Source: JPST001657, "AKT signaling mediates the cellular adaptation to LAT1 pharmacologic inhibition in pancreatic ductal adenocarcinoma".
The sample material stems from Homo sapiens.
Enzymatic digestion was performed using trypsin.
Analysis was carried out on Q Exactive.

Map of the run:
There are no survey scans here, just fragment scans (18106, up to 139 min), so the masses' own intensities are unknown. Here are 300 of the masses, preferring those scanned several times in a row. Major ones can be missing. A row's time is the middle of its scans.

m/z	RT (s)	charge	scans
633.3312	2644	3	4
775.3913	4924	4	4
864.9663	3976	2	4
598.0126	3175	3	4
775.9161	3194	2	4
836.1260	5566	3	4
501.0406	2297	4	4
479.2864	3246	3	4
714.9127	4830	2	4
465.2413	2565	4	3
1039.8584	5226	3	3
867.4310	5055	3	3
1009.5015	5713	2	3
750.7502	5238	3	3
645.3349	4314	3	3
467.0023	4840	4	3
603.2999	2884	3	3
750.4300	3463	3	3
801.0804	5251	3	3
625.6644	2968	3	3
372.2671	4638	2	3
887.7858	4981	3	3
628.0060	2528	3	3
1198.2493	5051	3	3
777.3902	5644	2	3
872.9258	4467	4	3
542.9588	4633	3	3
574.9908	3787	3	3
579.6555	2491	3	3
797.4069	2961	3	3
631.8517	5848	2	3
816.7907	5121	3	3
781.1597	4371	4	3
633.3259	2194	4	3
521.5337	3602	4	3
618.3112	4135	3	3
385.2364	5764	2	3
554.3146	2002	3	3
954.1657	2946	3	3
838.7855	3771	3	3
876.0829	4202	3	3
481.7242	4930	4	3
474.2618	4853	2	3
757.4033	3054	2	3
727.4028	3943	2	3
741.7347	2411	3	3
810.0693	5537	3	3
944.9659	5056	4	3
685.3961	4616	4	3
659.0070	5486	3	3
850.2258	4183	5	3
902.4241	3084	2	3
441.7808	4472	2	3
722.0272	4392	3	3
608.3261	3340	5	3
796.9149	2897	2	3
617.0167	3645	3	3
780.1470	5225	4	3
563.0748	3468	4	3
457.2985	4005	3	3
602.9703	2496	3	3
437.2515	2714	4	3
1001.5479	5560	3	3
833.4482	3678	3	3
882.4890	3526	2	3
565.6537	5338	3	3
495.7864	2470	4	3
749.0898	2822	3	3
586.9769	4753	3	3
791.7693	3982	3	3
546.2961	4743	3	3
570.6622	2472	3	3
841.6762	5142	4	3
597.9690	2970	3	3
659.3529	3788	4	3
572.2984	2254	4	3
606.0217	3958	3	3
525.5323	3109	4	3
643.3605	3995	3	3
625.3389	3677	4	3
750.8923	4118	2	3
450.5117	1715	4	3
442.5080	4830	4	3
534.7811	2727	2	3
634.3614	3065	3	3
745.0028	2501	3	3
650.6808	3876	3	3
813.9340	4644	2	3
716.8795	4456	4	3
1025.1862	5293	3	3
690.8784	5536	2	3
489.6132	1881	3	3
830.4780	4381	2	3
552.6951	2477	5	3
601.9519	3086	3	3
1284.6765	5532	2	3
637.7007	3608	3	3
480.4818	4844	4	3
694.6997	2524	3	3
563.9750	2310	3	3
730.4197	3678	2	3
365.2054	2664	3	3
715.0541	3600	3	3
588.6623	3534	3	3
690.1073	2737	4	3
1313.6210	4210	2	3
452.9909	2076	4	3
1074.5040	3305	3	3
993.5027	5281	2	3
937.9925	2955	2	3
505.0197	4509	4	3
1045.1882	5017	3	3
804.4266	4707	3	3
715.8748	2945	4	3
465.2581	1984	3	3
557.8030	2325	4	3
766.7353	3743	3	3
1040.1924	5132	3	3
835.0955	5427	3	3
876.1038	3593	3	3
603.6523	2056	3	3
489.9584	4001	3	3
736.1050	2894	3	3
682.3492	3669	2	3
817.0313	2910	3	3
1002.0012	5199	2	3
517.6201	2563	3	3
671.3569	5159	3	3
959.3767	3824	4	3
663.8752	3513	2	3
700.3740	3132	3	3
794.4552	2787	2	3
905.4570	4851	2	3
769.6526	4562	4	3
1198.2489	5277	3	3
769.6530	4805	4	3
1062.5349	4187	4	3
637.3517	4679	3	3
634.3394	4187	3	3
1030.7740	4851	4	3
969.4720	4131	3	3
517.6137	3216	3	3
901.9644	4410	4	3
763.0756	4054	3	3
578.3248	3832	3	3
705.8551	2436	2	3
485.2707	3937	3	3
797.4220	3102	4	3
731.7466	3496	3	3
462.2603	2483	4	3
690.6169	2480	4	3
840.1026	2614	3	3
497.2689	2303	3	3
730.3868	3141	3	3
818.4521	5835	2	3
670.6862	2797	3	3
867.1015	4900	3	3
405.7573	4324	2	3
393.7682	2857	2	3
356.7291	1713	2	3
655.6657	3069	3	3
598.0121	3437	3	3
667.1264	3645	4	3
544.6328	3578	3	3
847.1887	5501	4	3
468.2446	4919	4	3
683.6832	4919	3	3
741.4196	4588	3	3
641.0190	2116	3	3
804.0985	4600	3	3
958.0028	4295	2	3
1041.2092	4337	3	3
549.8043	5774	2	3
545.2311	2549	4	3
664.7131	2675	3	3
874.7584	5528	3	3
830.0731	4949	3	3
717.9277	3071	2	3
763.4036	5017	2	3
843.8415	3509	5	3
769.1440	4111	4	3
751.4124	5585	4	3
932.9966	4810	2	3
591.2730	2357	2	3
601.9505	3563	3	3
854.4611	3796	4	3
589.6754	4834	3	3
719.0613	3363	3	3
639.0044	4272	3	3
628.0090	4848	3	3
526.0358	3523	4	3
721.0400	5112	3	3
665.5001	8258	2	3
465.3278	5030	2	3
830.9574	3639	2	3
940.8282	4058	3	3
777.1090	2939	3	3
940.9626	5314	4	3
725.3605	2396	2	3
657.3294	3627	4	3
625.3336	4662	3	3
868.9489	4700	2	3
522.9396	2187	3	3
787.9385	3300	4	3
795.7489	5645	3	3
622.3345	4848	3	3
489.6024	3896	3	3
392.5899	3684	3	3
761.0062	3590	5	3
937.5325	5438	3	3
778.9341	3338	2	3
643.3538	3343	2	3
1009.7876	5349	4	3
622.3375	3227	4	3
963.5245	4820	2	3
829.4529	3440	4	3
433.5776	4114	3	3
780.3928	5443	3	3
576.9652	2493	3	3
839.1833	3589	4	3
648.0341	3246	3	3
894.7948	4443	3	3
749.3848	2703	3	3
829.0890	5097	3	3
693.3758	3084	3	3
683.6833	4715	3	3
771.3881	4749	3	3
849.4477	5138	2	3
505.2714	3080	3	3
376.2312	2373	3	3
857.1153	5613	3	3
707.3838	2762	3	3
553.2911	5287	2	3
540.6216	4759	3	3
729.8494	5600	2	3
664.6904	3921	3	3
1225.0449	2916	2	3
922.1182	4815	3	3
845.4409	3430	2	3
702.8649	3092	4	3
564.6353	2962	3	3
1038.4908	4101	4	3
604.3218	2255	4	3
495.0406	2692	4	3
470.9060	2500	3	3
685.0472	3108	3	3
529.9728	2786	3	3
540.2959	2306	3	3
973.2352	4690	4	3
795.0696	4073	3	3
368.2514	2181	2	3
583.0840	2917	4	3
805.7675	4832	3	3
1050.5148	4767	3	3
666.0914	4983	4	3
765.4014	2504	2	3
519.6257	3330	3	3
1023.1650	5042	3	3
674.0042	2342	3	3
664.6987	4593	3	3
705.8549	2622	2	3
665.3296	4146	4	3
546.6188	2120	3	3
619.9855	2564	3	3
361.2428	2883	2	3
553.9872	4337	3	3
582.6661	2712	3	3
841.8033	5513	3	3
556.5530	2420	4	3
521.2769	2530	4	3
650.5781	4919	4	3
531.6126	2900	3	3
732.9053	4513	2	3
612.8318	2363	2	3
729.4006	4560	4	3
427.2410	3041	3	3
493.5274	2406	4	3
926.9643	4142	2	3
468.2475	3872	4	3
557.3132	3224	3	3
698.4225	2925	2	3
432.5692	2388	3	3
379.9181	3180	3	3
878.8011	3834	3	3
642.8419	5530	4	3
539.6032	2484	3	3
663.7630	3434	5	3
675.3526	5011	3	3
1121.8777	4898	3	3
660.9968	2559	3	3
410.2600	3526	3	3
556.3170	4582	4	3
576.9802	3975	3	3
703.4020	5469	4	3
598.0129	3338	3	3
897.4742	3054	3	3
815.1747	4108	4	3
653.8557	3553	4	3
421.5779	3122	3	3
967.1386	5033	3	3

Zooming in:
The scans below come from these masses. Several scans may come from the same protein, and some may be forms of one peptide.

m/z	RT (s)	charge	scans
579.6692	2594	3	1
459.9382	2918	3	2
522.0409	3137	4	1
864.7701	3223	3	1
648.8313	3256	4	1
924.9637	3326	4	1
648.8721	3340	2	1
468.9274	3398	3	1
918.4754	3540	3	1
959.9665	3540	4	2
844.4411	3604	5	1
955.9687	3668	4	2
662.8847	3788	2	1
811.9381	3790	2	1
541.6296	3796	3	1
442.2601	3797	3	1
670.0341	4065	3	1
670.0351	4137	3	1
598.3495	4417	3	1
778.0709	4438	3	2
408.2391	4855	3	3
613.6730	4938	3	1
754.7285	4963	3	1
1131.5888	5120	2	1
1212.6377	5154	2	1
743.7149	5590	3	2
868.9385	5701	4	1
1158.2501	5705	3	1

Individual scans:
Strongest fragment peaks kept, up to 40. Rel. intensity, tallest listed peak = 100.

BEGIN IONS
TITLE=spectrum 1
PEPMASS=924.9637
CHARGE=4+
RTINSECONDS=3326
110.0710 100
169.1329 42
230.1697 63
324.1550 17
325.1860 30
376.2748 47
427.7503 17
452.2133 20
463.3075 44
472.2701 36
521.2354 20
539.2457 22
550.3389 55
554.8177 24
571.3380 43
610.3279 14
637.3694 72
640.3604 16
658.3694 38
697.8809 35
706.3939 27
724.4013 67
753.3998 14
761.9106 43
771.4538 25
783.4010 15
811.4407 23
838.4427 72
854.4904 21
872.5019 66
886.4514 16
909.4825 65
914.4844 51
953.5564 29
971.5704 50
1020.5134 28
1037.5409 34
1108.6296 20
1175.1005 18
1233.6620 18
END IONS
Candidates:
#1 [TMT6plex]-GGQVSLTVHGTQQVHS[Phospho]PPEQSPVQANSSSSK[TMT6plex] (95%)
Peak identities: 376.2748 -> y1, 463.3075 -> y2, 550.3389 -> y3, 637.3694 -> y4, 724.4013 -> y5, 838.4427 -> y6, 909.4825 -> y7, 1037.5409 -> y8, 1233.6620 -> y10, 886.4514 -> y15^2, 472.2701 -> b3, 571.3380 -> b4, 658.3694 -> b5, 771.4538 -> b6, 872.5019 -> b7, 971.5704 -> b8, 1108.6296 -> b9, 554.8177 -> b9^2, 697.8809 -> b12^2, 761.9106 -> b13^2, 811.4407 -> b14^2, 706.3939 -> y5-H2O, 1020.5134 -> y8-NH3, 640.3604 -> b5-H2O, 854.4904 -> b7-H2O, 953.5564 -> b8-H2O, 753.3998 -> b13-NH3^2, 914.4844 -> b16-H3PO4^2, 324.1550 -> int. PPE, 325.1860 -> int. PVQ, 452.2133 -> int. PPEQ, 539.2457 -> int. PPEQS, 110.0710 -> immonium H, 230.1697 -> intact tag

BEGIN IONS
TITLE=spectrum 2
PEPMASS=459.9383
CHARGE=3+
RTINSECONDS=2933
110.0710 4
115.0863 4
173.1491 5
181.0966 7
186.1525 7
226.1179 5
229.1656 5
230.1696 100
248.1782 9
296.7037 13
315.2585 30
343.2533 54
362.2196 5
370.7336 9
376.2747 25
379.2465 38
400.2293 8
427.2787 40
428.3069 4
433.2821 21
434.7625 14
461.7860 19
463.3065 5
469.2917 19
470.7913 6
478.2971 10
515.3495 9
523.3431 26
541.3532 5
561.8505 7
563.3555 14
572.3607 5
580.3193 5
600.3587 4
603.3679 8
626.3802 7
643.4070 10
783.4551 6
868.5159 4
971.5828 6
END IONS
Candidates:
#1 [TMT6plex]-IPT[Phospho]PQRK[TMT6plex] (98%)
Peak identities: 376.2747 -> y1, 379.2465 -> y4^2, 343.2533 -> b1, 515.3495 -> y2-NH3, 643.4070 -> y3-NH3, 370.7336 -> y4-NH3^2, 469.2917 -> y6-H3PO4^2, 523.3431 -> b3-H3PO4, 315.2585 -> a1, 427.2787 -> precursor-H3PO4^3, 226.1179 -> int. PQ, 230.1696 -> intact tag

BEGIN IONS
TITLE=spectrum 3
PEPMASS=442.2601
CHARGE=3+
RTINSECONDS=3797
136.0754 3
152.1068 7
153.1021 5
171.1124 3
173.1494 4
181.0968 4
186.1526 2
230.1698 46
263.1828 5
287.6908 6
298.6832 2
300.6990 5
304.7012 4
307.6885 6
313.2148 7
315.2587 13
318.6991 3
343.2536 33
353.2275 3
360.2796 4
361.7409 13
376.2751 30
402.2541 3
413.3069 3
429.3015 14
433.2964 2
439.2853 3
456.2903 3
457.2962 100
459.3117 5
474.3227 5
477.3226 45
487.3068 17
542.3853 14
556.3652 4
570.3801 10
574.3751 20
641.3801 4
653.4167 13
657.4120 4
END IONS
Candidates:
#1 [TMT6plex]-LNIT[Phospho]PTK[TMT6plex] (99%)
Peak identities: 376.2751 -> y1, 477.3226 -> y2, 574.3751 -> y3, 287.6908 -> y3^2, 343.2536 -> b1, 457.2962 -> b2, 570.3801 -> b3, 459.3117 -> y2-H2O, 556.3652 -> y3-H2O, 657.4120 -> y4-H3PO4, 439.2853 -> b2-H2O, 653.4167 -> b4-H3PO4, 315.2587 -> a1, 429.3015 -> a2, 542.3853 -> a3, 230.1698 -> intact tag

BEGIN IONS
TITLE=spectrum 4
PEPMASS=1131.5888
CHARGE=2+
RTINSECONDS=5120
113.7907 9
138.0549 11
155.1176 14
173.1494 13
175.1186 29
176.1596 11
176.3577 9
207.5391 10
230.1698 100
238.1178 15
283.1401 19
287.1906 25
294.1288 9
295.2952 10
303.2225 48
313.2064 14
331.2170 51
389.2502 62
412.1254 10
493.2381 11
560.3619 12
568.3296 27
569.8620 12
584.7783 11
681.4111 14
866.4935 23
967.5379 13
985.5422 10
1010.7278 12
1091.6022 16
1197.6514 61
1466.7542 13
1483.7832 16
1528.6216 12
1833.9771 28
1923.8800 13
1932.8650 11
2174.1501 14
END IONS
Candidates:
#1 [TMT6plex]-TPAS[Phospho]INATPANINLADLTR (85%)
Peak identities: 175.1186 -> y1, 389.2502 -> y3, 1197.6514 -> y11, 1483.7832 -> y14, 331.2170 -> b1, 1466.7542 -> y14-NH3, 1833.9771 -> y18-H3PO4, 568.3296 -> b4-H3PO4, 681.4111 -> b5-H3PO4, 866.4935 -> b7-H3PO4, 967.5379 -> b8-H3PO4, 303.2225 -> a1, 283.1401 -> int. PAN, 230.1698 -> intact tag

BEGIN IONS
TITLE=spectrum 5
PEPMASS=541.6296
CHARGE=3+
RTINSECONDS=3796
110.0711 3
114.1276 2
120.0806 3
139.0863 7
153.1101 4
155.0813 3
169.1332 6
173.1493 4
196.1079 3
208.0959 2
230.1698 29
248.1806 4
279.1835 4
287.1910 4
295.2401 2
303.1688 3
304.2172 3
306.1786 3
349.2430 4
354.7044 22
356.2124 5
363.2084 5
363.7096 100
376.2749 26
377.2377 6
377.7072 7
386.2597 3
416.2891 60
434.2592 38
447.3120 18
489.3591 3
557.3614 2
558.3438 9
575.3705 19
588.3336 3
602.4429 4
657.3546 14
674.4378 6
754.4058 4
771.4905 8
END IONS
Candidates:
#1 [TMT6plex]-FGPGS[Phospho]PPVQAK[TMT6plex] (99%)
Peak identities: 376.2749 -> y1, 447.3120 -> y2, 575.3705 -> y3, 674.4378 -> y4, 771.4905 -> y5, 377.2377 -> b1, 434.2592 -> b2, 588.3336 -> b4, 557.3614 -> y3-H2O, 558.3438 -> y3-NH3, 657.3546 -> b5-H3PO4, 754.4058 -> b6-H3PO4, 349.2430 -> a1, 120.0806 -> immonium F, 230.1698 -> intact tag

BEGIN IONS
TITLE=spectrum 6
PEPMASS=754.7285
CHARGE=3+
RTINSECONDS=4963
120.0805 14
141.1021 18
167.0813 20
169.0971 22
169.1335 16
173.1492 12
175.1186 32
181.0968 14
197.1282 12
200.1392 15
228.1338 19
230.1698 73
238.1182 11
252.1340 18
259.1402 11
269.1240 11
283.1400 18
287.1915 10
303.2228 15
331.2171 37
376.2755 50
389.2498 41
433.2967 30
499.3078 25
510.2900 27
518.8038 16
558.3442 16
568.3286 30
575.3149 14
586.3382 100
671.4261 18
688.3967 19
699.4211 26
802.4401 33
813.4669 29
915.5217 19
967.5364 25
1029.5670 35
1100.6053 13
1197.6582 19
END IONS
Same neutral mass as scan 4, in a different charge state, but 3 min earlier. A modification may sit on another residue here, which would move the fragments between the two sites. Shared peaks include scan 4's b1, y1, y3 and y11.
Candidates:
#1 [TMT6plex]-TPASINAT[Phospho]PANINLADLTR (99%)
Peak identities: 175.1186 -> y1, 389.2498 -> y3, 575.3149 -> y5, 688.3967 -> y6, 802.4401 -> y7, 915.5217 -> y8, 1029.5670 -> y9, 1100.6053 -> y10, 1197.6582 -> y11, 331.2171 -> b1, 499.3078 -> b3, 586.3382 -> b4, 699.4211 -> b5, 813.4669 -> b6, 259.1402 -> y2-NH3, 568.3286 -> b4-H2O, 967.5364 -> b8-H3PO4, 303.2228 -> a1, 558.3442 -> a4, 671.4261 -> a5, 141.1021 -> int. PA-CO, 169.0971 -> int. PA, 200.1392 -> int. IN-CO, 228.1338 -> int. IN, 283.1400 -> int. PAN, 230.1698 -> intact tag

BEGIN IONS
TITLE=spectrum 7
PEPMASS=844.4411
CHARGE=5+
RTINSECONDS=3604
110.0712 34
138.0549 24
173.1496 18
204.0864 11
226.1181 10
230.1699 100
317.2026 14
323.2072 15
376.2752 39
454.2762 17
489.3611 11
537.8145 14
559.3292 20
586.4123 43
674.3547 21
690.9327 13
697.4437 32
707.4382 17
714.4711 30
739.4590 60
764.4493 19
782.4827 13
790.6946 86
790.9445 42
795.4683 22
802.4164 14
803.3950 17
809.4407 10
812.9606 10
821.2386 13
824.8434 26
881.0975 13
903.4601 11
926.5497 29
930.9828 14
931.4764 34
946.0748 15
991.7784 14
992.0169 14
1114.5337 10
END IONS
Candidates: no peptide assigned

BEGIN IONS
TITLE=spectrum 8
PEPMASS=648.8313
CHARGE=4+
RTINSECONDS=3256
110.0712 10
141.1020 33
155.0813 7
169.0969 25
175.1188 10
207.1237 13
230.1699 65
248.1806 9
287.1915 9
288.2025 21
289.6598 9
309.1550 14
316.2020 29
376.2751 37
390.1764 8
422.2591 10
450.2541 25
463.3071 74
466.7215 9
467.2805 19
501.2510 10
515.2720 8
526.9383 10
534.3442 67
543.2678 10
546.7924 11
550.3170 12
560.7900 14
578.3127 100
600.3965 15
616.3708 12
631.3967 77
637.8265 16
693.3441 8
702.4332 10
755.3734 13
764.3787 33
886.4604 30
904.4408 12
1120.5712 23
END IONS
Candidates:
#1 [TMT6plex]-GYQPPNPHPGPSS[Phospho]PPAAPASK[TMT6plex] (80%)
#2 [TMT6plex]-GYQPPNPHPGPS[Phospho]SPPAAPASK[TMT6plex] (20%)
Same sequence; the site is what is uncertain.
Peak identities for the leading candidate: 376.2751 -> y1, 463.3071 -> y2, 534.3442 -> y3, 631.3967 -> y4, 316.2020 -> y4^2, 702.4332 -> y5, 287.1915 -> b1, 450.2541 -> b2, 578.3127 -> b3, 886.4604 -> b6, 1120.5712 -> b8, 560.7900 -> b8^2, 637.8265 -> b10^2, 764.3787 -> b13-H3PO4^2, 422.2591 -> a2, 550.3170 -> a3, 141.1020 -> int. PA-CO, 155.0813 -> int. PG, 169.0969 -> int. PA, 309.1550 -> int. PPN, 543.2678 -> int. PPNPH, 110.0712 -> immonium H, 230.1699 -> intact tag

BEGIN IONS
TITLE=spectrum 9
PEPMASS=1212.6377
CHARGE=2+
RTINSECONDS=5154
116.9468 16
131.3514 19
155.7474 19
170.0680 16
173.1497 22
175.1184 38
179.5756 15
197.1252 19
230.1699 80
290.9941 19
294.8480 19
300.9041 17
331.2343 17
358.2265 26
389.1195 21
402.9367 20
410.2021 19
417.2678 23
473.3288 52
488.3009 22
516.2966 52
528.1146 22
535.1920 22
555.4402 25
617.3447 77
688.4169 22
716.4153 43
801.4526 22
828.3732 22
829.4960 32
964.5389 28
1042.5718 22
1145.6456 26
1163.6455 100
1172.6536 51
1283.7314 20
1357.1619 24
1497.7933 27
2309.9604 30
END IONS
Candidates:
#1 [TMT6plex]-AGSATVLSGS[Phospho]IAGLEGGSQLALR (60%)
#2 [TMT6plex]-AGSATVLS[Phospho]GSIAGLEGGSQLALR (30%)
Same sequence; the site is what is uncertain.
Peak identities for the leading candidate: 175.1184 -> y1, 801.4526 -> y8, 358.2265 -> b2, 516.2966 -> b4, 617.3447 -> b5, 716.4153 -> b6, 829.4960 -> b7, 1497.7933 -> y16-H3PO4, 1042.5718 -> b10-H3PO4, 417.2678 -> a3, 488.3009 -> a4, 688.4169 -> a6, 1163.6455 -> precursor-H3PO4^2, 230.1699 -> intact tag

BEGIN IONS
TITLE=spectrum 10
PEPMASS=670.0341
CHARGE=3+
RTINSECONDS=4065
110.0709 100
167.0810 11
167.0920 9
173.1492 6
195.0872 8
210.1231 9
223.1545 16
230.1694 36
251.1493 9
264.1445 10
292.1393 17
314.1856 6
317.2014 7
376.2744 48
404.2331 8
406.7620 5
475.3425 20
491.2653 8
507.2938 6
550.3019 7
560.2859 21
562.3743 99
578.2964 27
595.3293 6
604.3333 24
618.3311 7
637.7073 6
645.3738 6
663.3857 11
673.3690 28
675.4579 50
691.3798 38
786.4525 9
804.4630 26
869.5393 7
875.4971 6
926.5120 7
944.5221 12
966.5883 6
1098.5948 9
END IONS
Candidates:
#1 [TMT6plex]-SSSSLLAS[Phospho]PGHISVK[TMT6plex] (99%)
Peak identities: 376.2744 -> y1, 475.3425 -> y2, 562.3743 -> y3, 675.4579 -> y4, 406.7620 -> y5^2, 869.5393 -> y6, 966.5883 -> y7, 317.2014 -> b1, 404.2331 -> b2, 491.2653 -> b3, 578.2964 -> b4, 691.3798 -> b5, 804.4630 -> b6, 875.4971 -> b7, 560.2859 -> b4-H2O, 673.3690 -> b5-H2O, 786.4525 -> b6-H2O, 944.5221 -> b8-H3PO4, 1098.5948 -> b10-H3PO4, 618.3311 -> b11-H3PO4^2, 550.3019 -> a4, 663.3857 -> a5, 167.0920 -> int. GH-CO, 195.0872 -> int. GH, 223.1545 -> int. HI-CO, 251.1493 -> int. HI, 292.1393 -> int. PGH, 110.0709 -> immonium H, 230.1694 -> intact tag

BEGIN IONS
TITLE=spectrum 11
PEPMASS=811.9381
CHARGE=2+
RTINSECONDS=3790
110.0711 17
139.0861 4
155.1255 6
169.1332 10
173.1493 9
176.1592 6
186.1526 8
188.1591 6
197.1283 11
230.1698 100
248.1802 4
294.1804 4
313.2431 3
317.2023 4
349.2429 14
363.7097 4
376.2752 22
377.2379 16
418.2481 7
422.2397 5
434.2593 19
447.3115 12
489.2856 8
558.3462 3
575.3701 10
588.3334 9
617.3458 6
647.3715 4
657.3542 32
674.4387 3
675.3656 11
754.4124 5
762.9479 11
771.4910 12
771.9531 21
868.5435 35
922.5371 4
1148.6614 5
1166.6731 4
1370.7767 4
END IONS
The same neutral mass as scan 5, in a different charge state and at about the same time. Recurring here: scan 5's b1, b2, b4, y1, y2, y3, y4 and y5.
Candidates:
#1 [TMT6plex]-FGPGS[Phospho]PPVQAK[TMT6plex] (99%)
Peak identities: 376.2752 -> y1, 447.3115 -> y2, 575.3701 -> y3, 674.4387 -> y4, 771.4910 -> y5, 868.5435 -> y6, 377.2379 -> b1, 434.2593 -> b2, 588.3334 -> b4, 558.3462 -> y3-NH3, 1148.6614 -> y10-H3PO4, 657.3542 -> b5-H3PO4, 754.4124 -> b6-H3PO4, 349.2429 -> a1, 762.9479 -> precursor-H3PO4^2, 169.1332 -> int. PV-CO, 197.1283 -> int. PV, 294.1804 -> int. PPV, 422.2397 -> int. PPVQ, 230.1698 -> intact tag

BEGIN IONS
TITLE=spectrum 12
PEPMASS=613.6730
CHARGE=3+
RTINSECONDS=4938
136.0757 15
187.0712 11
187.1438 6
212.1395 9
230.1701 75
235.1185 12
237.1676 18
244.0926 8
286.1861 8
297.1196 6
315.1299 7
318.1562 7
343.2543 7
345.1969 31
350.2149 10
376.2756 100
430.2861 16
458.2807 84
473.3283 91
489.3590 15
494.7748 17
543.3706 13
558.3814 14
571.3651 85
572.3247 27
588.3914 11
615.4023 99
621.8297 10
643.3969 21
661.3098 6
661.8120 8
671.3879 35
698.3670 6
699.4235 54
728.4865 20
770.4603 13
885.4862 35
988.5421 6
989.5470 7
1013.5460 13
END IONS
Candidates:
#1 [TMT6plex]-DLLQADQLGS[Phospho]LK[TMT6plex] (99%)
Peak identities: 376.2756 -> y1, 489.3590 -> y2, 345.1969 -> b1, 458.2807 -> b2, 571.3651 -> b3, 699.4235 -> b4, 770.4603 -> b5, 885.4862 -> b6, 1013.5460 -> b7, 558.3814 -> y3-H3PO4, 615.4023 -> y4-H3PO4, 728.4865 -> y5-H3PO4, 430.2861 -> a2, 543.3706 -> a3, 187.0712 -> int. AD, 244.0926 -> int. DQ, 315.1299 -> int. QAD, 230.1701 -> intact tag

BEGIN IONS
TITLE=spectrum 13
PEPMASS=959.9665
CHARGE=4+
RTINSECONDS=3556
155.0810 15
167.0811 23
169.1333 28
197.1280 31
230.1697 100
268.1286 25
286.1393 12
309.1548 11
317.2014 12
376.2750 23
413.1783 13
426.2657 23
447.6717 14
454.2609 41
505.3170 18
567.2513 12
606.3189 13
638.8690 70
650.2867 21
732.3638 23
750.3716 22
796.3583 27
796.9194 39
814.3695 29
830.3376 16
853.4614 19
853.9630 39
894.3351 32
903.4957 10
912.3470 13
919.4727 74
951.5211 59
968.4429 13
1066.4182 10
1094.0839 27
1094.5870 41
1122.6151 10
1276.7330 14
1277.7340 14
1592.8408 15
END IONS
Candidates:
#1 [TMT6plex]-SHM[Oxidation]S[Phospho]GSPGPGGSNTAPSTPVIGGSDK[TMT6plex]PGMEEK[TMT6plex] (70%)
#2 [TMT6plex]-SHM[Oxidation]SGS[Phospho]PGPGGSNTAPSTPVIGGSDK[TMT6plex]PGMEEK[TMT6plex] (20%)
Same sequence; the site is what is uncertain.
Peak identities for the leading candidate: 376.2750 -> y1, 505.3170 -> y2, 919.4727 -> y6, 1276.7330 -> y7, 638.8690 -> y7^2, 1592.8408 -> y11, 796.9194 -> y11^2, 853.4614 -> y12^2, 951.5211 -> y14^2, 1094.0839 -> y17^2, 317.2014 -> b1, 454.2609 -> b2, 912.3470 -> b6, 1066.4182 -> b8, 814.3695 -> b6-H3PO4, 894.3351 -> b6-H2O, 447.6717 -> b6-H2O^2, 968.4429 -> b8-H3PO4, 426.2657 -> a2, 155.0810 -> int. PG, 169.1333 -> int. PV-CO, 197.1280 -> int. PV, 268.1286 -> int. PST-H2O, 286.1393 -> int. PST, 309.1548 -> int. PGPG, 413.1783 -> int. PGGSN, 230.1697 -> intact tag, 853.9630 -> y12^2 isotope, 1094.5870 -> y17^2 isotope, 1277.7340 -> y7 isotope

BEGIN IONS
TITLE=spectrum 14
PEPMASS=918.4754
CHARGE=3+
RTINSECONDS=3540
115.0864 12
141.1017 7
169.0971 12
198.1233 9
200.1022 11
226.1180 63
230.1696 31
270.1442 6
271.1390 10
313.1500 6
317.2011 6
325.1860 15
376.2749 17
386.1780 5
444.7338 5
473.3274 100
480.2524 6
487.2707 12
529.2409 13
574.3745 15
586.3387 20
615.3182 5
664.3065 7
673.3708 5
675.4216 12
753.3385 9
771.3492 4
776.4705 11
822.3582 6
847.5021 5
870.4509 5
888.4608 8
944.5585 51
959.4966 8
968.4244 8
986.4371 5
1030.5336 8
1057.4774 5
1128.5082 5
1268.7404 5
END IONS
Candidates:
#1 [TMT6plex]-STS[Phospho]VSSQAAQAASPQVPATTTPK[TMT6plex] (60%)
#2 [TMT6plex]-ST[Phospho]SVSSQAAQAASPQVPATTTPK[TMT6plex] (35%)
Same sequence; the site is what is uncertain.
Peak identities for the leading candidate: 376.2749 -> y1, 473.3274 -> y2, 574.3745 -> y3, 675.4216 -> y4, 776.4705 -> y5, 847.5021 -> y6, 944.5585 -> y7, 1268.7404 -> y10, 317.2011 -> b1, 771.3492 -> b5, 986.4371 -> b7, 1057.4774 -> b8, 1128.5082 -> b9, 487.2707 -> b3-H3PO4, 673.3708 -> b5-H3PO4, 753.3385 -> b5-H2O, 888.4608 -> b7-H3PO4, 968.4244 -> b7-H2O, 959.4966 -> b8-H3PO4, 1030.5336 -> b9-H3PO4, 141.1017 -> int. PA-CO, 169.0971 -> int. PA, 198.1233 -> int. PQ-CO, 200.1022 -> int. QA, 226.1180 -> int. PQ, 270.1442 -> int. PAT, 271.1390 -> int. QAA, 313.1500 -> int. SPQ, 325.1860 -> int. PQV, 230.1696 -> intact tag

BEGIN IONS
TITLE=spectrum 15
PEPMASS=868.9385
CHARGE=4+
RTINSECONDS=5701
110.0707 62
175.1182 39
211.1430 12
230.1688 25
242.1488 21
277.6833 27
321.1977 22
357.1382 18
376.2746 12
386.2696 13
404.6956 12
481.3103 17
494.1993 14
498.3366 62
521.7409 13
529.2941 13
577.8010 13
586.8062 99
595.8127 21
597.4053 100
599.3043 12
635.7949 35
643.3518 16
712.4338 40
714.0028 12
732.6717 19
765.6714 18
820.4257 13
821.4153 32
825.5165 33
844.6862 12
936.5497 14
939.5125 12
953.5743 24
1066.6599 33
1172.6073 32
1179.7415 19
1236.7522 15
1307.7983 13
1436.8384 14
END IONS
Candidates:
#1 [TMT6plex]-RVS[Phospho]SSSELDLPSGDHC[Carbamidomethyl]EAGLLQLDVPLLR (80%)
#2 [TMT6plex]-RVSS[Phospho]SSELDLPSGDHC[Carbamidomethyl]EAGLLQLDVPLLR (10%)
Same sequence; the site is what is uncertain.
Peak identities for the leading candidate: 175.1182 -> y1, 498.3366 -> y4, 597.4053 -> y5, 712.4338 -> y6, 825.5165 -> y7, 953.5743 -> y8, 1066.6599 -> y9, 1179.7415 -> y10, 1236.7522 -> y11, 1307.7983 -> y12, 1436.8384 -> y13, 386.2696 -> b1, 521.7409 -> b7^2, 635.7949 -> b9^2, 481.3103 -> y4-NH3, 936.5497 -> y8-NH3, 277.6833 -> b3-H3PO4^2, 321.1977 -> b4-H3PO4^2, 404.6956 -> b5-H2O^2, 529.2941 -> b8-H3PO4^2, 1172.6073 -> b9-H3PO4, 586.8062 -> b9-H3PO4^2, 643.3518 -> b10-H3PO4^2, 821.4153 -> b14-H3PO4^2, 211.1430 -> int. LP, 242.1488 -> int. LQ, 357.1382 -> int. PSGD, 494.1993 -> int. PSGDH, 110.0707 -> immonium H, 230.1688 -> intact tag

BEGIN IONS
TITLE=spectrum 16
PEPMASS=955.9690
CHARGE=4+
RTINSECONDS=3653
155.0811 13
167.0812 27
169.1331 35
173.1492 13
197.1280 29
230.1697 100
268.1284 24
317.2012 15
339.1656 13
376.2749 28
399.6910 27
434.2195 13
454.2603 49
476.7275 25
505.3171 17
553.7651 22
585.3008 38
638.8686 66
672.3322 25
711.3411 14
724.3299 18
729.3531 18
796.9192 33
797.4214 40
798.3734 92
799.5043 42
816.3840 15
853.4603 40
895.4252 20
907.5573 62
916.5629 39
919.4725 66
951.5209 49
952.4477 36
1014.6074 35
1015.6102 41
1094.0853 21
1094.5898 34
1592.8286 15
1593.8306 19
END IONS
Candidates:
#1 [TMT6plex]-SHMSGS[Phospho]PGPGGSNTAPSTPVIGGSDK[TMT6plex]PGMEEK[TMT6plex] (98%)
Peak identities: 376.2749 -> y1, 505.3171 -> y2, 919.4725 -> y6, 638.8686 -> y7^2, 1592.8286 -> y11, 796.9192 -> y11^2, 853.4603 -> y12^2, 951.5209 -> y14^2, 1094.0853 -> y17^2, 317.2012 -> b1, 454.2603 -> b2, 585.3008 -> b3, 672.3322 -> b4, 729.3531 -> b5, 711.3411 -> b5-H2O, 798.3734 -> b6-H3PO4, 399.6910 -> b6-H3PO4^2, 895.4252 -> b7-H3PO4, 952.4477 -> b8-H3PO4, 476.7275 -> b8-H3PO4^2, 553.7651 -> b10-H3PO4^2, 155.0811 -> int. PG, 169.1331 -> int. PV-CO, 197.1280 -> int. PV, 230.1697 -> intact tag, 797.4214 -> y11^2 isotope, 1094.5898 -> y17^2 isotope, 1593.8306 -> y11 isotope

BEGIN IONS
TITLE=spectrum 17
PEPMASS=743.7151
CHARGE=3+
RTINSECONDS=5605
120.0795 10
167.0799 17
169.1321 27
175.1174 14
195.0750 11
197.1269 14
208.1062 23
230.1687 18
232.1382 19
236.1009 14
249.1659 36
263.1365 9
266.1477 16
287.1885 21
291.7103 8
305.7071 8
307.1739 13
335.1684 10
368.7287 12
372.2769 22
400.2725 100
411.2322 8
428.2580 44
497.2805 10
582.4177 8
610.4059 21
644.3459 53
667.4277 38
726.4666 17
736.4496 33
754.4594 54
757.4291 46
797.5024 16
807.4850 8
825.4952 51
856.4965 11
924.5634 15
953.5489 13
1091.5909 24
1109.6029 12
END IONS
Candidates:
#1 [TMT6plex]-GLPLGSAVSS[Phospho]PVLFS[Phospho]PVGR (85%)
#2 [TMT6plex]-GLPLGSAVS[Phospho]SPVLFS[Phospho]PVGR (15%)
Same sequence; the site is what is uncertain.
Peak identities for the leading candidate: 175.1174 -> y1, 232.1382 -> y2, 428.2580 -> y4, 287.1885 -> b1, 400.2725 -> b2, 610.4059 -> b4, 667.4277 -> b5, 754.4594 -> b6, 825.4952 -> b7, 924.5634 -> b8, 411.2322 -> y4-NH3, 497.2805 -> y5-H3PO4, 644.3459 -> y6-H3PO4, 757.4291 -> y7-H3PO4, 856.4965 -> y8-H3PO4, 953.5489 -> y9-H3PO4, 736.4496 -> b6-H2O, 807.4850 -> b7-H2O, 372.2769 -> a2, 726.4666 -> a6, 797.5024 -> a7, 169.1321 -> int. PV-CO, 197.1269 -> int. PV, 120.0795 -> immonium F, 230.1687 -> intact tag

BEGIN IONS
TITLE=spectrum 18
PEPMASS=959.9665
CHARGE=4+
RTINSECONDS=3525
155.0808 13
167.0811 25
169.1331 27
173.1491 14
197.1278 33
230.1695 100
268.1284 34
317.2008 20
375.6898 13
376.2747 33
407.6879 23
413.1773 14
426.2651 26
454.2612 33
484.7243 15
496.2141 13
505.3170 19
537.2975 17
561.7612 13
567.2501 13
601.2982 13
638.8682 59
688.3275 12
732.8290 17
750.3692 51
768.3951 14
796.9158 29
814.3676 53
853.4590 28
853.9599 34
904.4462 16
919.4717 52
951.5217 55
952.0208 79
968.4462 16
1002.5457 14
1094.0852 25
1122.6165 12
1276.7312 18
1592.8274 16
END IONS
Against scan 16, the neutral mass is about 15.99 Da heavier. Shared peaks include that scan's y2, y6, y7^2, y11, y11^2, y12^2, y14^2 and y17^2. Moved by the same mass: that scan's b3 to 601.2982, b4 to 688.3275.
Candidates:
#1 [TMT6plex]-SHM[Oxidation]SGS[Phospho]PGPGGSNTAPSTPVIGGSDK[TMT6plex]PGMEEK[TMT6plex] (90%)
Peak identities: 376.2747 -> y1, 505.3170 -> y2, 919.4717 -> y6, 1276.7312 -> y7, 638.8682 -> y7^2, 1592.8274 -> y11, 796.9158 -> y11^2, 853.4590 -> y12^2, 951.5217 -> y14^2, 1094.0852 -> y17^2, 317.2008 -> b1, 454.2612 -> b2, 601.2982 -> b3, 688.3275 -> b4, 537.2975 -> b3-CH4SO, 814.3676 -> b6-H3PO4, 407.6879 -> b6-H3PO4^2, 968.4462 -> b8-H3PO4, 484.7243 -> b8-H3PO4^2, 561.7612 -> b10-H3PO4^2, 426.2651 -> a2, 155.0808 -> int. PG, 169.1331 -> int. PV-CO, 197.1278 -> int. PV, 413.1773 -> int. PGGSN, 230.1695 -> intact tag, 853.9599 -> y12^2 isotope, 952.0208 -> y14^2 isotope

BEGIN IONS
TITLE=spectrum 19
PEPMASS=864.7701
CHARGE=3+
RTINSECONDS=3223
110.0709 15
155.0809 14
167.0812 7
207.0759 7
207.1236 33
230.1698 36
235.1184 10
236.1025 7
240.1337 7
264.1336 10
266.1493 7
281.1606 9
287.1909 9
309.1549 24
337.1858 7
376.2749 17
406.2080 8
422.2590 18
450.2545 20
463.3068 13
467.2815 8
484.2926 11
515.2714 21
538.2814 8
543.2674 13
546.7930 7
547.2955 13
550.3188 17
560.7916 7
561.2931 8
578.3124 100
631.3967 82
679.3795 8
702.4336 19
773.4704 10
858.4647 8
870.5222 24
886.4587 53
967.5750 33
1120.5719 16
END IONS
Candidates:
#1 [TMT6plex]-GYQPPNPHPGPSS[Phospho]PPAAPASK[TMT6plex] (80%)
#2 [TMT6plex]-GYQPPNPHPGPS[Phospho]SPPAAPASK[TMT6plex] (15%)
Same sequence; the site is what is uncertain.
Peak identities for the leading candidate: 376.2749 -> y1, 463.3068 -> y2, 631.3967 -> y4, 702.4336 -> y5, 773.4704 -> y6, 870.5222 -> y7, 967.5750 -> y8, 484.2926 -> y8^2, 287.1909 -> b1, 450.2545 -> b2, 578.3124 -> b3, 886.4587 -> b6, 1120.5719 -> b8, 560.7916 -> b8^2, 422.2590 -> a2, 550.3188 -> a3, 858.4647 -> a6, 155.0809 -> int. PG, 207.1236 -> int. PH-CO, 235.1184 -> int. PH, 240.1337 -> int. PAA, 266.1493 -> int. PPA, 309.1549 -> int. PPN, 337.1858 -> int. PPAA, 406.2080 -> int. PPNP, 543.2674 -> int. PPNPH, 110.0709 -> immonium H, 230.1698 -> intact tag, 561.2931 -> b8^2 isotope

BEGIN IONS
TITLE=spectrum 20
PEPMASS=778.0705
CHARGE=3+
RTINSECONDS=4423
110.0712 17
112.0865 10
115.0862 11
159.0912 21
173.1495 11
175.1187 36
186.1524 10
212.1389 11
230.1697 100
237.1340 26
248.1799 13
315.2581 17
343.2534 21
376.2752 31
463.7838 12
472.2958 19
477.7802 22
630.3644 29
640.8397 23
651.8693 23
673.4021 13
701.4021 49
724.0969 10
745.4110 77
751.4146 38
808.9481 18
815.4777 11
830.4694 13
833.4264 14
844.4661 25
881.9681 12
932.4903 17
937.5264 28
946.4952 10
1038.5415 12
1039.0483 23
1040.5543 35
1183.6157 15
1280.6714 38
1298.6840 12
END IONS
Candidates:
#1 [TMT6plex]-LETGAPRPPAT[Phospho]VTNAVSWR (99%)
Peak identities: 175.1187 -> y1, 833.4264 -> y7, 932.4903 -> y8, 343.2534 -> b1, 472.2958 -> b2, 630.3644 -> b4, 701.4021 -> b5, 477.7802 -> b7^2, 1183.6157 -> y11-H3PO4, 1280.6714 -> y12-H3PO4, 640.8397 -> y12-H3PO4^2, 881.9681 -> y17-H3PO4^2, 946.4952 -> y18-H3PO4^2, 937.5264 -> b7-NH3, 651.8693 -> b11-H3PO4^2, 808.9481 -> b14-H3PO4^2, 844.4661 -> b15-H3PO4^2, 315.2581 -> a1, 673.4021 -> a5, 745.4110 -> precursor-H3PO4^3, 112.0865 -> immonium R-NH3, 159.0912 -> immonium W, 230.1697 -> intact tag

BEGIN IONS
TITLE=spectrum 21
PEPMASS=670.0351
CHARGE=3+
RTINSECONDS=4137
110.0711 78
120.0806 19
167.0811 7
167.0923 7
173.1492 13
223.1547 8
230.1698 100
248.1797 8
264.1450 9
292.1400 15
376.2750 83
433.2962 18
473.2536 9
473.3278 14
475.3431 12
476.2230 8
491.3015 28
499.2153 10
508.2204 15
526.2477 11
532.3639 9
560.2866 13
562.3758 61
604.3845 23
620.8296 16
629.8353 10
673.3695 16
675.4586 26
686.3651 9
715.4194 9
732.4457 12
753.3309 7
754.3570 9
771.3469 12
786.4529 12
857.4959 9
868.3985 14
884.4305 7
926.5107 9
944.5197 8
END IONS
Candidates:
#1 [TMT6plex]-SSS[Phospho]SLLASPGHISVK[TMT6plex] (40%)
#2 [TMT6plex]-SS[Phospho]SSLLASPGHISVK[TMT6plex] (25%)
#3 [TMT6plex]-S[Phospho]SSSLLASPGHISVK[TMT6plex] (25%)
#4 [TMT6plex]-SSSS[Phospho]LLASPGHISVK[TMT6plex] (5%)
Same sequence; the site is what is uncertain.
Peak identities for the leading candidate: 376.2750 -> y1, 475.3431 -> y2, 562.3758 -> y3, 675.4586 -> y4, 771.3469 -> b5, 884.4305 -> b6, 473.2536 -> b3-H3PO4, 560.2866 -> b4-H3PO4, 673.3695 -> b5-H3PO4, 753.3309 -> b5-H2O, 786.4529 -> b6-H3PO4, 857.4959 -> b7-H3PO4, 944.5197 -> b8-H3PO4, 292.1400 -> int. PGH, 110.0711 -> immonium H, 230.1698 -> intact tag

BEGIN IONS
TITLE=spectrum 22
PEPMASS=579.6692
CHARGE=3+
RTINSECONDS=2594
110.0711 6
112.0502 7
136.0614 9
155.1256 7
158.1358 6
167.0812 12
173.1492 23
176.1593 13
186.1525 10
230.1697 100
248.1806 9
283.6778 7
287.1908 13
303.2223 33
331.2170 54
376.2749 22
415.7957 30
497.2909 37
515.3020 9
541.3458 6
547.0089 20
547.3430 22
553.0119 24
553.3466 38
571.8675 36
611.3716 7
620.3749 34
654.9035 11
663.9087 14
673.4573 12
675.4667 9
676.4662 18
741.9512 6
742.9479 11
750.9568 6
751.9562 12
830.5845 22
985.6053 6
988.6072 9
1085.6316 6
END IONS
Candidates:
#1 [TMT6plex]-TPS[Phospho]PSQPK[TMT6plex]K[TMT6plex] (95%)
#2 [TMT6plex]-TPSPS[Phospho]QPK[TMT6plex]K[TMT6plex] (5%)
Same sequence; the site is what is uncertain.
Peak identities for the leading candidate: 376.2749 -> y1, 830.5845 -> y3, 415.7957 -> y3^2, 571.8675 -> y6^2, 331.2170 -> b1, 654.9035 -> y8-H3PO4^2, 497.2909 -> b3-H3PO4, 303.2223 -> a1, 547.0089 -> precursor-H3PO4^3, 230.1697 -> intact tag, 547.3430 -> precursor-H3PO4^3 isotope

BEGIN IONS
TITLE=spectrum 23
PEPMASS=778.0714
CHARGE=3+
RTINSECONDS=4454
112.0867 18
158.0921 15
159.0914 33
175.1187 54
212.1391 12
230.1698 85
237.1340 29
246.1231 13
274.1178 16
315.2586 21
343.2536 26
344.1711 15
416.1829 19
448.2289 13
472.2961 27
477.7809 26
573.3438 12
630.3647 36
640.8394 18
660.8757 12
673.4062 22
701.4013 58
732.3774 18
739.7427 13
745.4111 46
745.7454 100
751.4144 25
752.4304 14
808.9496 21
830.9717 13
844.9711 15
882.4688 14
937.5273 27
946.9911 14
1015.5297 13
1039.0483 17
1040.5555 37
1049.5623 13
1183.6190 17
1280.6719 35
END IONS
Same precursor as scan 20. A modification may sit on another residue here, which would move the fragments between the two sites. Recurring here: scan 20's b1, b2, b4, b5, b7^2 and y1.
Candidates:
#1 [TMT6plex]-LETGAPRPPATVT[Phospho]NAVSWR (95%)
Peak identities: 175.1187 -> y1, 448.2289 -> y3, 732.3774 -> y6, 343.2536 -> b1, 472.2961 -> b2, 573.3438 -> b3, 630.3647 -> b4, 701.4013 -> b5, 477.7809 -> b7^2, 660.8757 -> b11^2, 158.0921 -> y1-NH3, 344.1711 -> y2-NH3, 1015.5297 -> y9-H3PO4, 1183.6190 -> y11-H3PO4, 1280.6719 -> y12-H3PO4, 640.8394 -> y12-H3PO4^2, 937.5273 -> b7-NH3, 808.9496 -> b14-H3PO4^2, 315.2586 -> a1, 673.4062 -> a5, 745.4111 -> precursor-H3PO4^3, 246.1231 -> int. SW-CO, 274.1178 -> int. SW, 112.0867 -> immonium R-NH3, 159.0914 -> immonium W, 230.1698 -> intact tag, 745.7454 -> precursor-H3PO4^3 isotope

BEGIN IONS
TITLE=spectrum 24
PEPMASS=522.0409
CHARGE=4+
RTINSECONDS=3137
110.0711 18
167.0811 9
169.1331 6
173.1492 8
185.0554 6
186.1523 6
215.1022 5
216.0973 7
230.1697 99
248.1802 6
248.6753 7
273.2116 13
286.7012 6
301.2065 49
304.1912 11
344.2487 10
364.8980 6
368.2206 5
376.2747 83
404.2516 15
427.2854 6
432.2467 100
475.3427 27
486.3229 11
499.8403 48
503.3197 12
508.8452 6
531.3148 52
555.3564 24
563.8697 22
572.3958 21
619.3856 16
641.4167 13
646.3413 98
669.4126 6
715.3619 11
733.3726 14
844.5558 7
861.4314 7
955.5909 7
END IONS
Candidates:
#1 [TMT6plex]-AMVDSQQK[TMT6plex]S[Phospho]PVK[TMT6plex] (99%)
Peak identities: 376.2747 -> y1, 475.3427 -> y2, 572.3958 -> y3, 286.7012 -> y3^2, 301.2065 -> b1, 432.2467 -> b2, 531.3148 -> b3, 646.3413 -> b4, 733.3726 -> b5, 861.4314 -> b6, 641.4167 -> y4-H3PO4, 499.8403 -> y5-H3PO4^2, 563.8697 -> y6-H3PO4^2, 715.3619 -> b5-H2O, 273.2116 -> a1, 404.2516 -> a2, 503.3197 -> a3, 215.1022 -> int. VD, 216.0973 -> int. SQ, 486.3229 -> int. QK[TMT6plex], 230.1697 -> intact tag

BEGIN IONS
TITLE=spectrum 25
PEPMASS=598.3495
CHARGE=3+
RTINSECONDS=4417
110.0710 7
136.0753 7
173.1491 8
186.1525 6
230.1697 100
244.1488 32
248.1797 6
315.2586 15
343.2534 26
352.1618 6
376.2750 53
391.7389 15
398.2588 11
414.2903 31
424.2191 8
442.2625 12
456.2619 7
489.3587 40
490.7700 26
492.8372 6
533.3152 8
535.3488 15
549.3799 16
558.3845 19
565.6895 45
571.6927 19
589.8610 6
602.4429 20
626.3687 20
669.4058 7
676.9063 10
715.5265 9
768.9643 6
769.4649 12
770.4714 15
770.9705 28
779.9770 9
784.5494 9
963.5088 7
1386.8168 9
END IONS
Candidates:
#1 [TMT6plex]-LAPDRES[Phospho]LLLK[TMT6plex] (99%)
Peak identities: 376.2750 -> y1, 489.3587 -> y2, 602.4429 -> y3, 715.5265 -> y4, 343.2534 -> b1, 414.2903 -> b2, 626.3687 -> b4, 391.7389 -> b5^2, 456.2619 -> b6^2, 784.5494 -> y5-H3PO4, 535.3488 -> y7-H3PO4^2, 676.9063 -> y10-H3PO4^2, 490.7700 -> b7-H3PO4^2, 315.2586 -> a1, 565.6895 -> precursor-H3PO4^3, 230.1697 -> intact tag

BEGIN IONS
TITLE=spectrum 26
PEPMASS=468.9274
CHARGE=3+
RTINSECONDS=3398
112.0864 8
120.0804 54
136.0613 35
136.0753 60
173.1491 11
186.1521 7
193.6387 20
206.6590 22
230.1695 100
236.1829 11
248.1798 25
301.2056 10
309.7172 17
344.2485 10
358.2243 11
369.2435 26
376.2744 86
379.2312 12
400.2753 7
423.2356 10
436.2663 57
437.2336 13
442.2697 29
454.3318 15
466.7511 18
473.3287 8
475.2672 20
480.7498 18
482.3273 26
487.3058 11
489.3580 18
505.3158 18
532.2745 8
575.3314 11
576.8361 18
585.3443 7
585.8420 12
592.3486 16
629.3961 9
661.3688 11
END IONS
Candidates:
#1 [TMT6plex]-RIFS[Phospho]SEK[TMT6plex] (75%)
Peak identities: 376.2744 -> y1, 505.3158 -> y2, 592.3486 -> y3, 193.6387 -> b1^2, 487.3058 -> y2-H2O, 575.3314 -> y3-NH3, 661.3688 -> y4-H3PO4, 482.3273 -> b2-NH3, 629.3961 -> b3-NH3, 358.2243 -> b4-H3PO4^2, 436.2663 -> precursor-H3PO4^3, 112.0864 -> immonium R-NH3, 120.0804 -> immonium F, 230.1695 -> intact tag

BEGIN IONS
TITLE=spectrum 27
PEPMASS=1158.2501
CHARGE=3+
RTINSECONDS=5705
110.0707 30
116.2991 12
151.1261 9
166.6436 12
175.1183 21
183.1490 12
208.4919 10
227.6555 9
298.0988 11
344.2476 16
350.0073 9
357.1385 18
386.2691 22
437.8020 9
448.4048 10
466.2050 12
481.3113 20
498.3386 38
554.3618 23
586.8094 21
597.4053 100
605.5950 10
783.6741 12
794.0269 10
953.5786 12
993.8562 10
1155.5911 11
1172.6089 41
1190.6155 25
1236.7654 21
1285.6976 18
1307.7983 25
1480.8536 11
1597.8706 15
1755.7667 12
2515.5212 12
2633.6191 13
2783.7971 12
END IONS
Candidates:
#1 [TMT6plex]-RVS[Phospho]SSSELDLPSGDHC[Carbamidomethyl]EAGLLQLDVPLLR (40%)
#2 [TMT6plex]-RVSSSS[Phospho]ELDLPSGDHC[Carbamidomethyl]EAGLLQLDVPLLR (15%)
#3 [TMT6plex]-RVSSS[Phospho]SELDLPSGDHC[Carbamidomethyl]EAGLLQLDVPLLR (15%)
#4 [TMT6plex]-RVSS[Phospho]SSELDLPSGDHC[Carbamidomethyl]EAGLLQLDVPLLR (15%)
Same sequence; the site is what is uncertain.
Peak identities for the leading candidate: 175.1183 -> y1, 498.3386 -> y4, 597.4053 -> y5, 953.5786 -> y8, 1236.7654 -> y11, 1307.7983 -> y12, 386.2691 -> b1, 481.3113 -> y4-NH3, 554.3618 -> b3-H3PO4, 1172.6089 -> b9-H3PO4, 586.8094 -> b9-H3PO4^2, 1285.6976 -> b10-H3PO4, 357.1385 -> int. PSGD, 110.0707 -> immonium H

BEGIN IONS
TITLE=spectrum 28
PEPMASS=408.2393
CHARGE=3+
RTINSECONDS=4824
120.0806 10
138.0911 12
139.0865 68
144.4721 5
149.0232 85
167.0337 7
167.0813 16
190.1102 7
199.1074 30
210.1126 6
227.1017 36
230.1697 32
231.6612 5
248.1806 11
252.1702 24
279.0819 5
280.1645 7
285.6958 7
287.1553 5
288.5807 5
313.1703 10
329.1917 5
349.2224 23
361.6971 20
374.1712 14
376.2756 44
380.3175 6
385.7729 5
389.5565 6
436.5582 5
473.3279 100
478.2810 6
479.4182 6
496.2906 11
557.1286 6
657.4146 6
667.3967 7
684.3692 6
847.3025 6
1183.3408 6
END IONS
Candidates: no peptide assigned

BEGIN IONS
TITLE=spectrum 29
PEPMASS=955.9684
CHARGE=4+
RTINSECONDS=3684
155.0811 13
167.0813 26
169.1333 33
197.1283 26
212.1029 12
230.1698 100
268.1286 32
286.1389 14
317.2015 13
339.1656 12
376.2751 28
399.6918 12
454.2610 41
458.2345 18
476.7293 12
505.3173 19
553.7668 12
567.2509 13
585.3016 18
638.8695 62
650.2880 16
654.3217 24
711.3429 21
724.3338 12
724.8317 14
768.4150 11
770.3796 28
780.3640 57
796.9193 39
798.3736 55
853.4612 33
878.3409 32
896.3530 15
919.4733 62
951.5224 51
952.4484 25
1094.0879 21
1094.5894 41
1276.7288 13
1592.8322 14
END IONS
Same precursor as scan 16. A modification may sit on another residue here, which would move the fragments between the two sites. Shared peaks include scan 16's y2, y6, y7^2, y11, y11^2, y12^2, y14^2 and y17^2.
Candidates:
#1 [TMT6plex]-SHMS[Phospho]GSPGPGGSNTAPSTPVIGGSDK[TMT6plex]PGMEEK[TMT6plex] (80%)
#2 [TMT6plex]-SHMSGS[Phospho]PGPGGSNTAPSTPVIGGSDK[TMT6plex]PGMEEK[TMT6plex] (20%)
Same sequence; the site is what is uncertain.
Peak identities for the leading candidate: 376.2751 -> y1, 505.3173 -> y2, 919.4733 -> y6, 1276.7288 -> y7, 638.8695 -> y7^2, 768.4150 -> y10^2, 1592.8322 -> y11, 796.9193 -> y11^2, 853.4612 -> y12^2, 951.5224 -> y14^2, 1094.0879 -> y17^2, 317.2015 -> b1, 454.2610 -> b2, 585.3016 -> b3, 896.3530 -> b6, 654.3217 -> b4-H3PO4, 711.3429 -> b5-H3PO4, 798.3736 -> b6-H3PO4, 878.3409 -> b6-H2O, 399.6918 -> b6-H3PO4^2, 952.4484 -> b8-H3PO4, 476.7293 -> b8-H3PO4^2, 553.7668 -> b10-H3PO4^2, 155.0811 -> int. PG, 169.1333 -> int. PV-CO, 197.1283 -> int. PV, 212.1029 -> int. GPG, 268.1286 -> int. PST-H2O, 286.1389 -> int. PST, 339.1656 -> int. SPGP, 230.1698 -> intact tag, 1094.5894 -> y17^2 isotope

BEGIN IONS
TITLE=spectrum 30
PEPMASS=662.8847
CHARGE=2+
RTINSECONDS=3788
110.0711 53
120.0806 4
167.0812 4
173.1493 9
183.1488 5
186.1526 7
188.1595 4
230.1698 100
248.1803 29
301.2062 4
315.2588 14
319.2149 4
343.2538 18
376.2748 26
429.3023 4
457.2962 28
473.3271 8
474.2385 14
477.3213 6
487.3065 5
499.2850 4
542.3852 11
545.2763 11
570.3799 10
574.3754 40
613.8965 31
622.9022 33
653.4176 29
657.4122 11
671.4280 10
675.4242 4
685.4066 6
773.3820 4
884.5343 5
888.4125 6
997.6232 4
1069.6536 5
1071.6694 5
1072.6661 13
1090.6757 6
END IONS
Same neutral mass as scan 3, at another charge and at about the same time. Shared peaks include scan 3's b1, b2, b3, y1, y2 and y3.
Candidates:
#1 [TMT6plex]-LNIT[Phospho]PTK[TMT6plex] (99%)
Peak identities: 376.2748 -> y1, 477.3213 -> y2, 574.3754 -> y3, 343.2538 -> b1, 457.2962 -> b2, 570.3799 -> b3, 657.4122 -> y4-H3PO4, 884.5343 -> y6-H3PO4, 653.4176 -> b4-H3PO4, 315.2588 -> a1, 429.3023 -> a2, 542.3852 -> a3, 613.8965 -> precursor-H3PO4^2, 230.1698 -> intact tag

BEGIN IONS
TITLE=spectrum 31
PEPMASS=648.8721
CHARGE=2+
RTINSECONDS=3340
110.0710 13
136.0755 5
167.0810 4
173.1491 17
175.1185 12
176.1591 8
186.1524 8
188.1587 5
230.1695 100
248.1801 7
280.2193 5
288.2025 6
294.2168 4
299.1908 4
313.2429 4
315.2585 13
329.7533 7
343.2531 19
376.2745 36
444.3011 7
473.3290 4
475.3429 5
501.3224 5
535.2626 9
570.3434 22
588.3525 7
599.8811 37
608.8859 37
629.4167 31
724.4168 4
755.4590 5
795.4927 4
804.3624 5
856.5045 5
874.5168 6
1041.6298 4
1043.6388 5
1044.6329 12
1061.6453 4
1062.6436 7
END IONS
Candidates:
#1 [TMT6plex]-LTGS[Phospho]PGVK[TMT6plex] (99%)
Peak identities: 376.2745 -> y1, 475.3429 -> y2, 629.4167 -> y4, 343.2531 -> b1, 444.3011 -> b2, 501.3224 -> b3, 755.4590 -> y6-H3PO4, 856.5045 -> y7-H3PO4, 570.3434 -> b4-H3PO4, 724.4168 -> b6-H3PO4, 315.2585 -> a1, 473.3290 -> a3, 599.8811 -> precursor-H3PO4^2, 230.1695 -> intact tag

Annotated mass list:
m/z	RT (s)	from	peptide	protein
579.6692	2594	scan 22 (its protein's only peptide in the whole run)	[TMT6plex]-TPS[Phospho]PSQPK[TMT6plex]K[TMT6plex] (site uncertain)	PDS5B (rests on one peptide)
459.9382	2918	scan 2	[TMT6plex]-IPT[Phospho]PQRK[TMT6plex]	DST
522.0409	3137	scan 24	[TMT6plex]-AMVDSQQK[TMT6plex]S[Phospho]PVK[TMT6plex]	DST
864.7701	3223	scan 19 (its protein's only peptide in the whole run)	[TMT6plex]-GYQPPNPHPGPSS[Phospho]PPAAPASK[TMT6plex] (site uncertain)	RPP25 (rests on one peptide)
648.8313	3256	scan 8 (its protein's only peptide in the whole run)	[TMT6plex]-GYQPPNPHPGPSS[Phospho]PPAAPASK[TMT6plex] (site uncertain)	RPP25 (rests on one peptide)
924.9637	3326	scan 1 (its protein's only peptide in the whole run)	[TMT6plex]-GGQVSLTVHGTQQVHS[Phospho]PPEQSPVQANSSSSK[TMT6plex]	RFX1 (rests on one peptide)
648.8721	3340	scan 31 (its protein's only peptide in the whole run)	[TMT6plex]-LTGS[Phospho]PGVK[TMT6plex]	HEATR5A (rests on one peptide)
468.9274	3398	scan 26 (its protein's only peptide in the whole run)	[TMT6plex]-RIFS[Phospho]SEK[TMT6plex] (uncertain)	RGPD4 (or a close relative), if the peptide is right (rests on one peptide)
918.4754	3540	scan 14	[TMT6plex]-STS[Phospho]VSSQAAQAASPQVPATTTPK[TMT6plex] (site uncertain)	DST
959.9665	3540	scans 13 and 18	[TMT6plex]-SHM[Oxidation]SGS[Phospho]PGPGGSNTAPSTPVIGGSDK[TMT6plex]PGMEEK[TMT6plex]	ESYT2
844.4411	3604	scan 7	unlabelled	-
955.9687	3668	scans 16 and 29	[TMT6plex]-SHMSGS[Phospho]PGPGGSNTAPSTPVIGGSDK[TMT6plex]PGMEEK[TMT6plex]	ESYT2
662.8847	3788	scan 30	[TMT6plex]-LNIT[Phospho]PTK[TMT6plex]	SUPT6H
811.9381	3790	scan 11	[TMT6plex]-FGPGS[Phospho]PPVQAK[TMT6plex]	NKD2
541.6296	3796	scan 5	[TMT6plex]-FGPGS[Phospho]PPVQAK[TMT6plex]	NKD2
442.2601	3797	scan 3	[TMT6plex]-LNIT[Phospho]PTK[TMT6plex]	SUPT6H
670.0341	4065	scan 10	[TMT6plex]-SSSSLLAS[Phospho]PGHISVK[TMT6plex]	ESYT2
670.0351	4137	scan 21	[TMT6plex]-SSS[Phospho]SLLASPGHISVK[TMT6plex] (site uncertain)	ESYT2
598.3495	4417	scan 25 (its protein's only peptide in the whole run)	[TMT6plex]-LAPDRES[Phospho]LLLK[TMT6plex]	ARHGAP5 (rests on one peptide)
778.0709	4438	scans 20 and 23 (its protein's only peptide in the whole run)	[TMT6plex]-LETGAPRPPAT[Phospho]VTNAVSWR	AP1M1 (rests on one peptide)
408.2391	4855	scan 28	unlabelled	-
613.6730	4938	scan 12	[TMT6plex]-DLLQADQLGS[Phospho]LK[TMT6plex]	NUP133
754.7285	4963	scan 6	[TMT6plex]-TPASINAT[Phospho]PANINLADLTR	SUPT6H
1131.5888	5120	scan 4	[TMT6plex]-TPAS[Phospho]INATPANINLADLTR	SUPT6H
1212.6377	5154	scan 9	[TMT6plex]-AGSATVLSGS[Phospho]IAGLEGGSQLALR (site uncertain)	MYO18A
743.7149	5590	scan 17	[TMT6plex]-GLPLGSAVSS[Phospho]PVLFS[Phospho]PVGR (site uncertain)	NUP133
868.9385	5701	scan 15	[TMT6plex]-RVS[Phospho]SSSELDLPSGDHC[Carbamidomethyl]EAGLLQLDVPLLR (site uncertain)	MYO18A
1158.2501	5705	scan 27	[TMT6plex]-RVS[Phospho]SSSELDLPSGDHC[Carbamidomethyl]EAGLLQLDVPLLR (site uncertain)	MYO18A

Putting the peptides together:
- Scans 2, 14 and 24: 3 peptides of Dystonin (DST, Q03001). These scans cover residues 1374-1385, 7420-7442 and 7552-7558 of its 7570 residues.
- Scans 3, 4, 6 and 30: 2 peptides of Transcription elongation factor SPT6 (SUPT6H, Q7KZ85). These scans cover residues 616-622 and 1532-1550 of its 1726 residues.
- Scans 9, 15 and 27: 2 peptides of Unconventional myosin-XVIIIa (MYO18A, Q92614). These scans cover residues 978-1000 and 1065-1093 of its 2054 residues.
- Scans 10, 13, 16, 18, 21 and 29: 2 peptides of Extended synaptotagmin-2 (ESYT2, A0FGR8). These scans cover residues 688-719 and 736-750 of its 921 residues.
- Scans 12 and 17: 2 peptides of Nuclear pore complex protein Nup133 (NUP133, Q8WUM0). These scans cover residues 36-54 and 1124-1135 of its 1156 residues.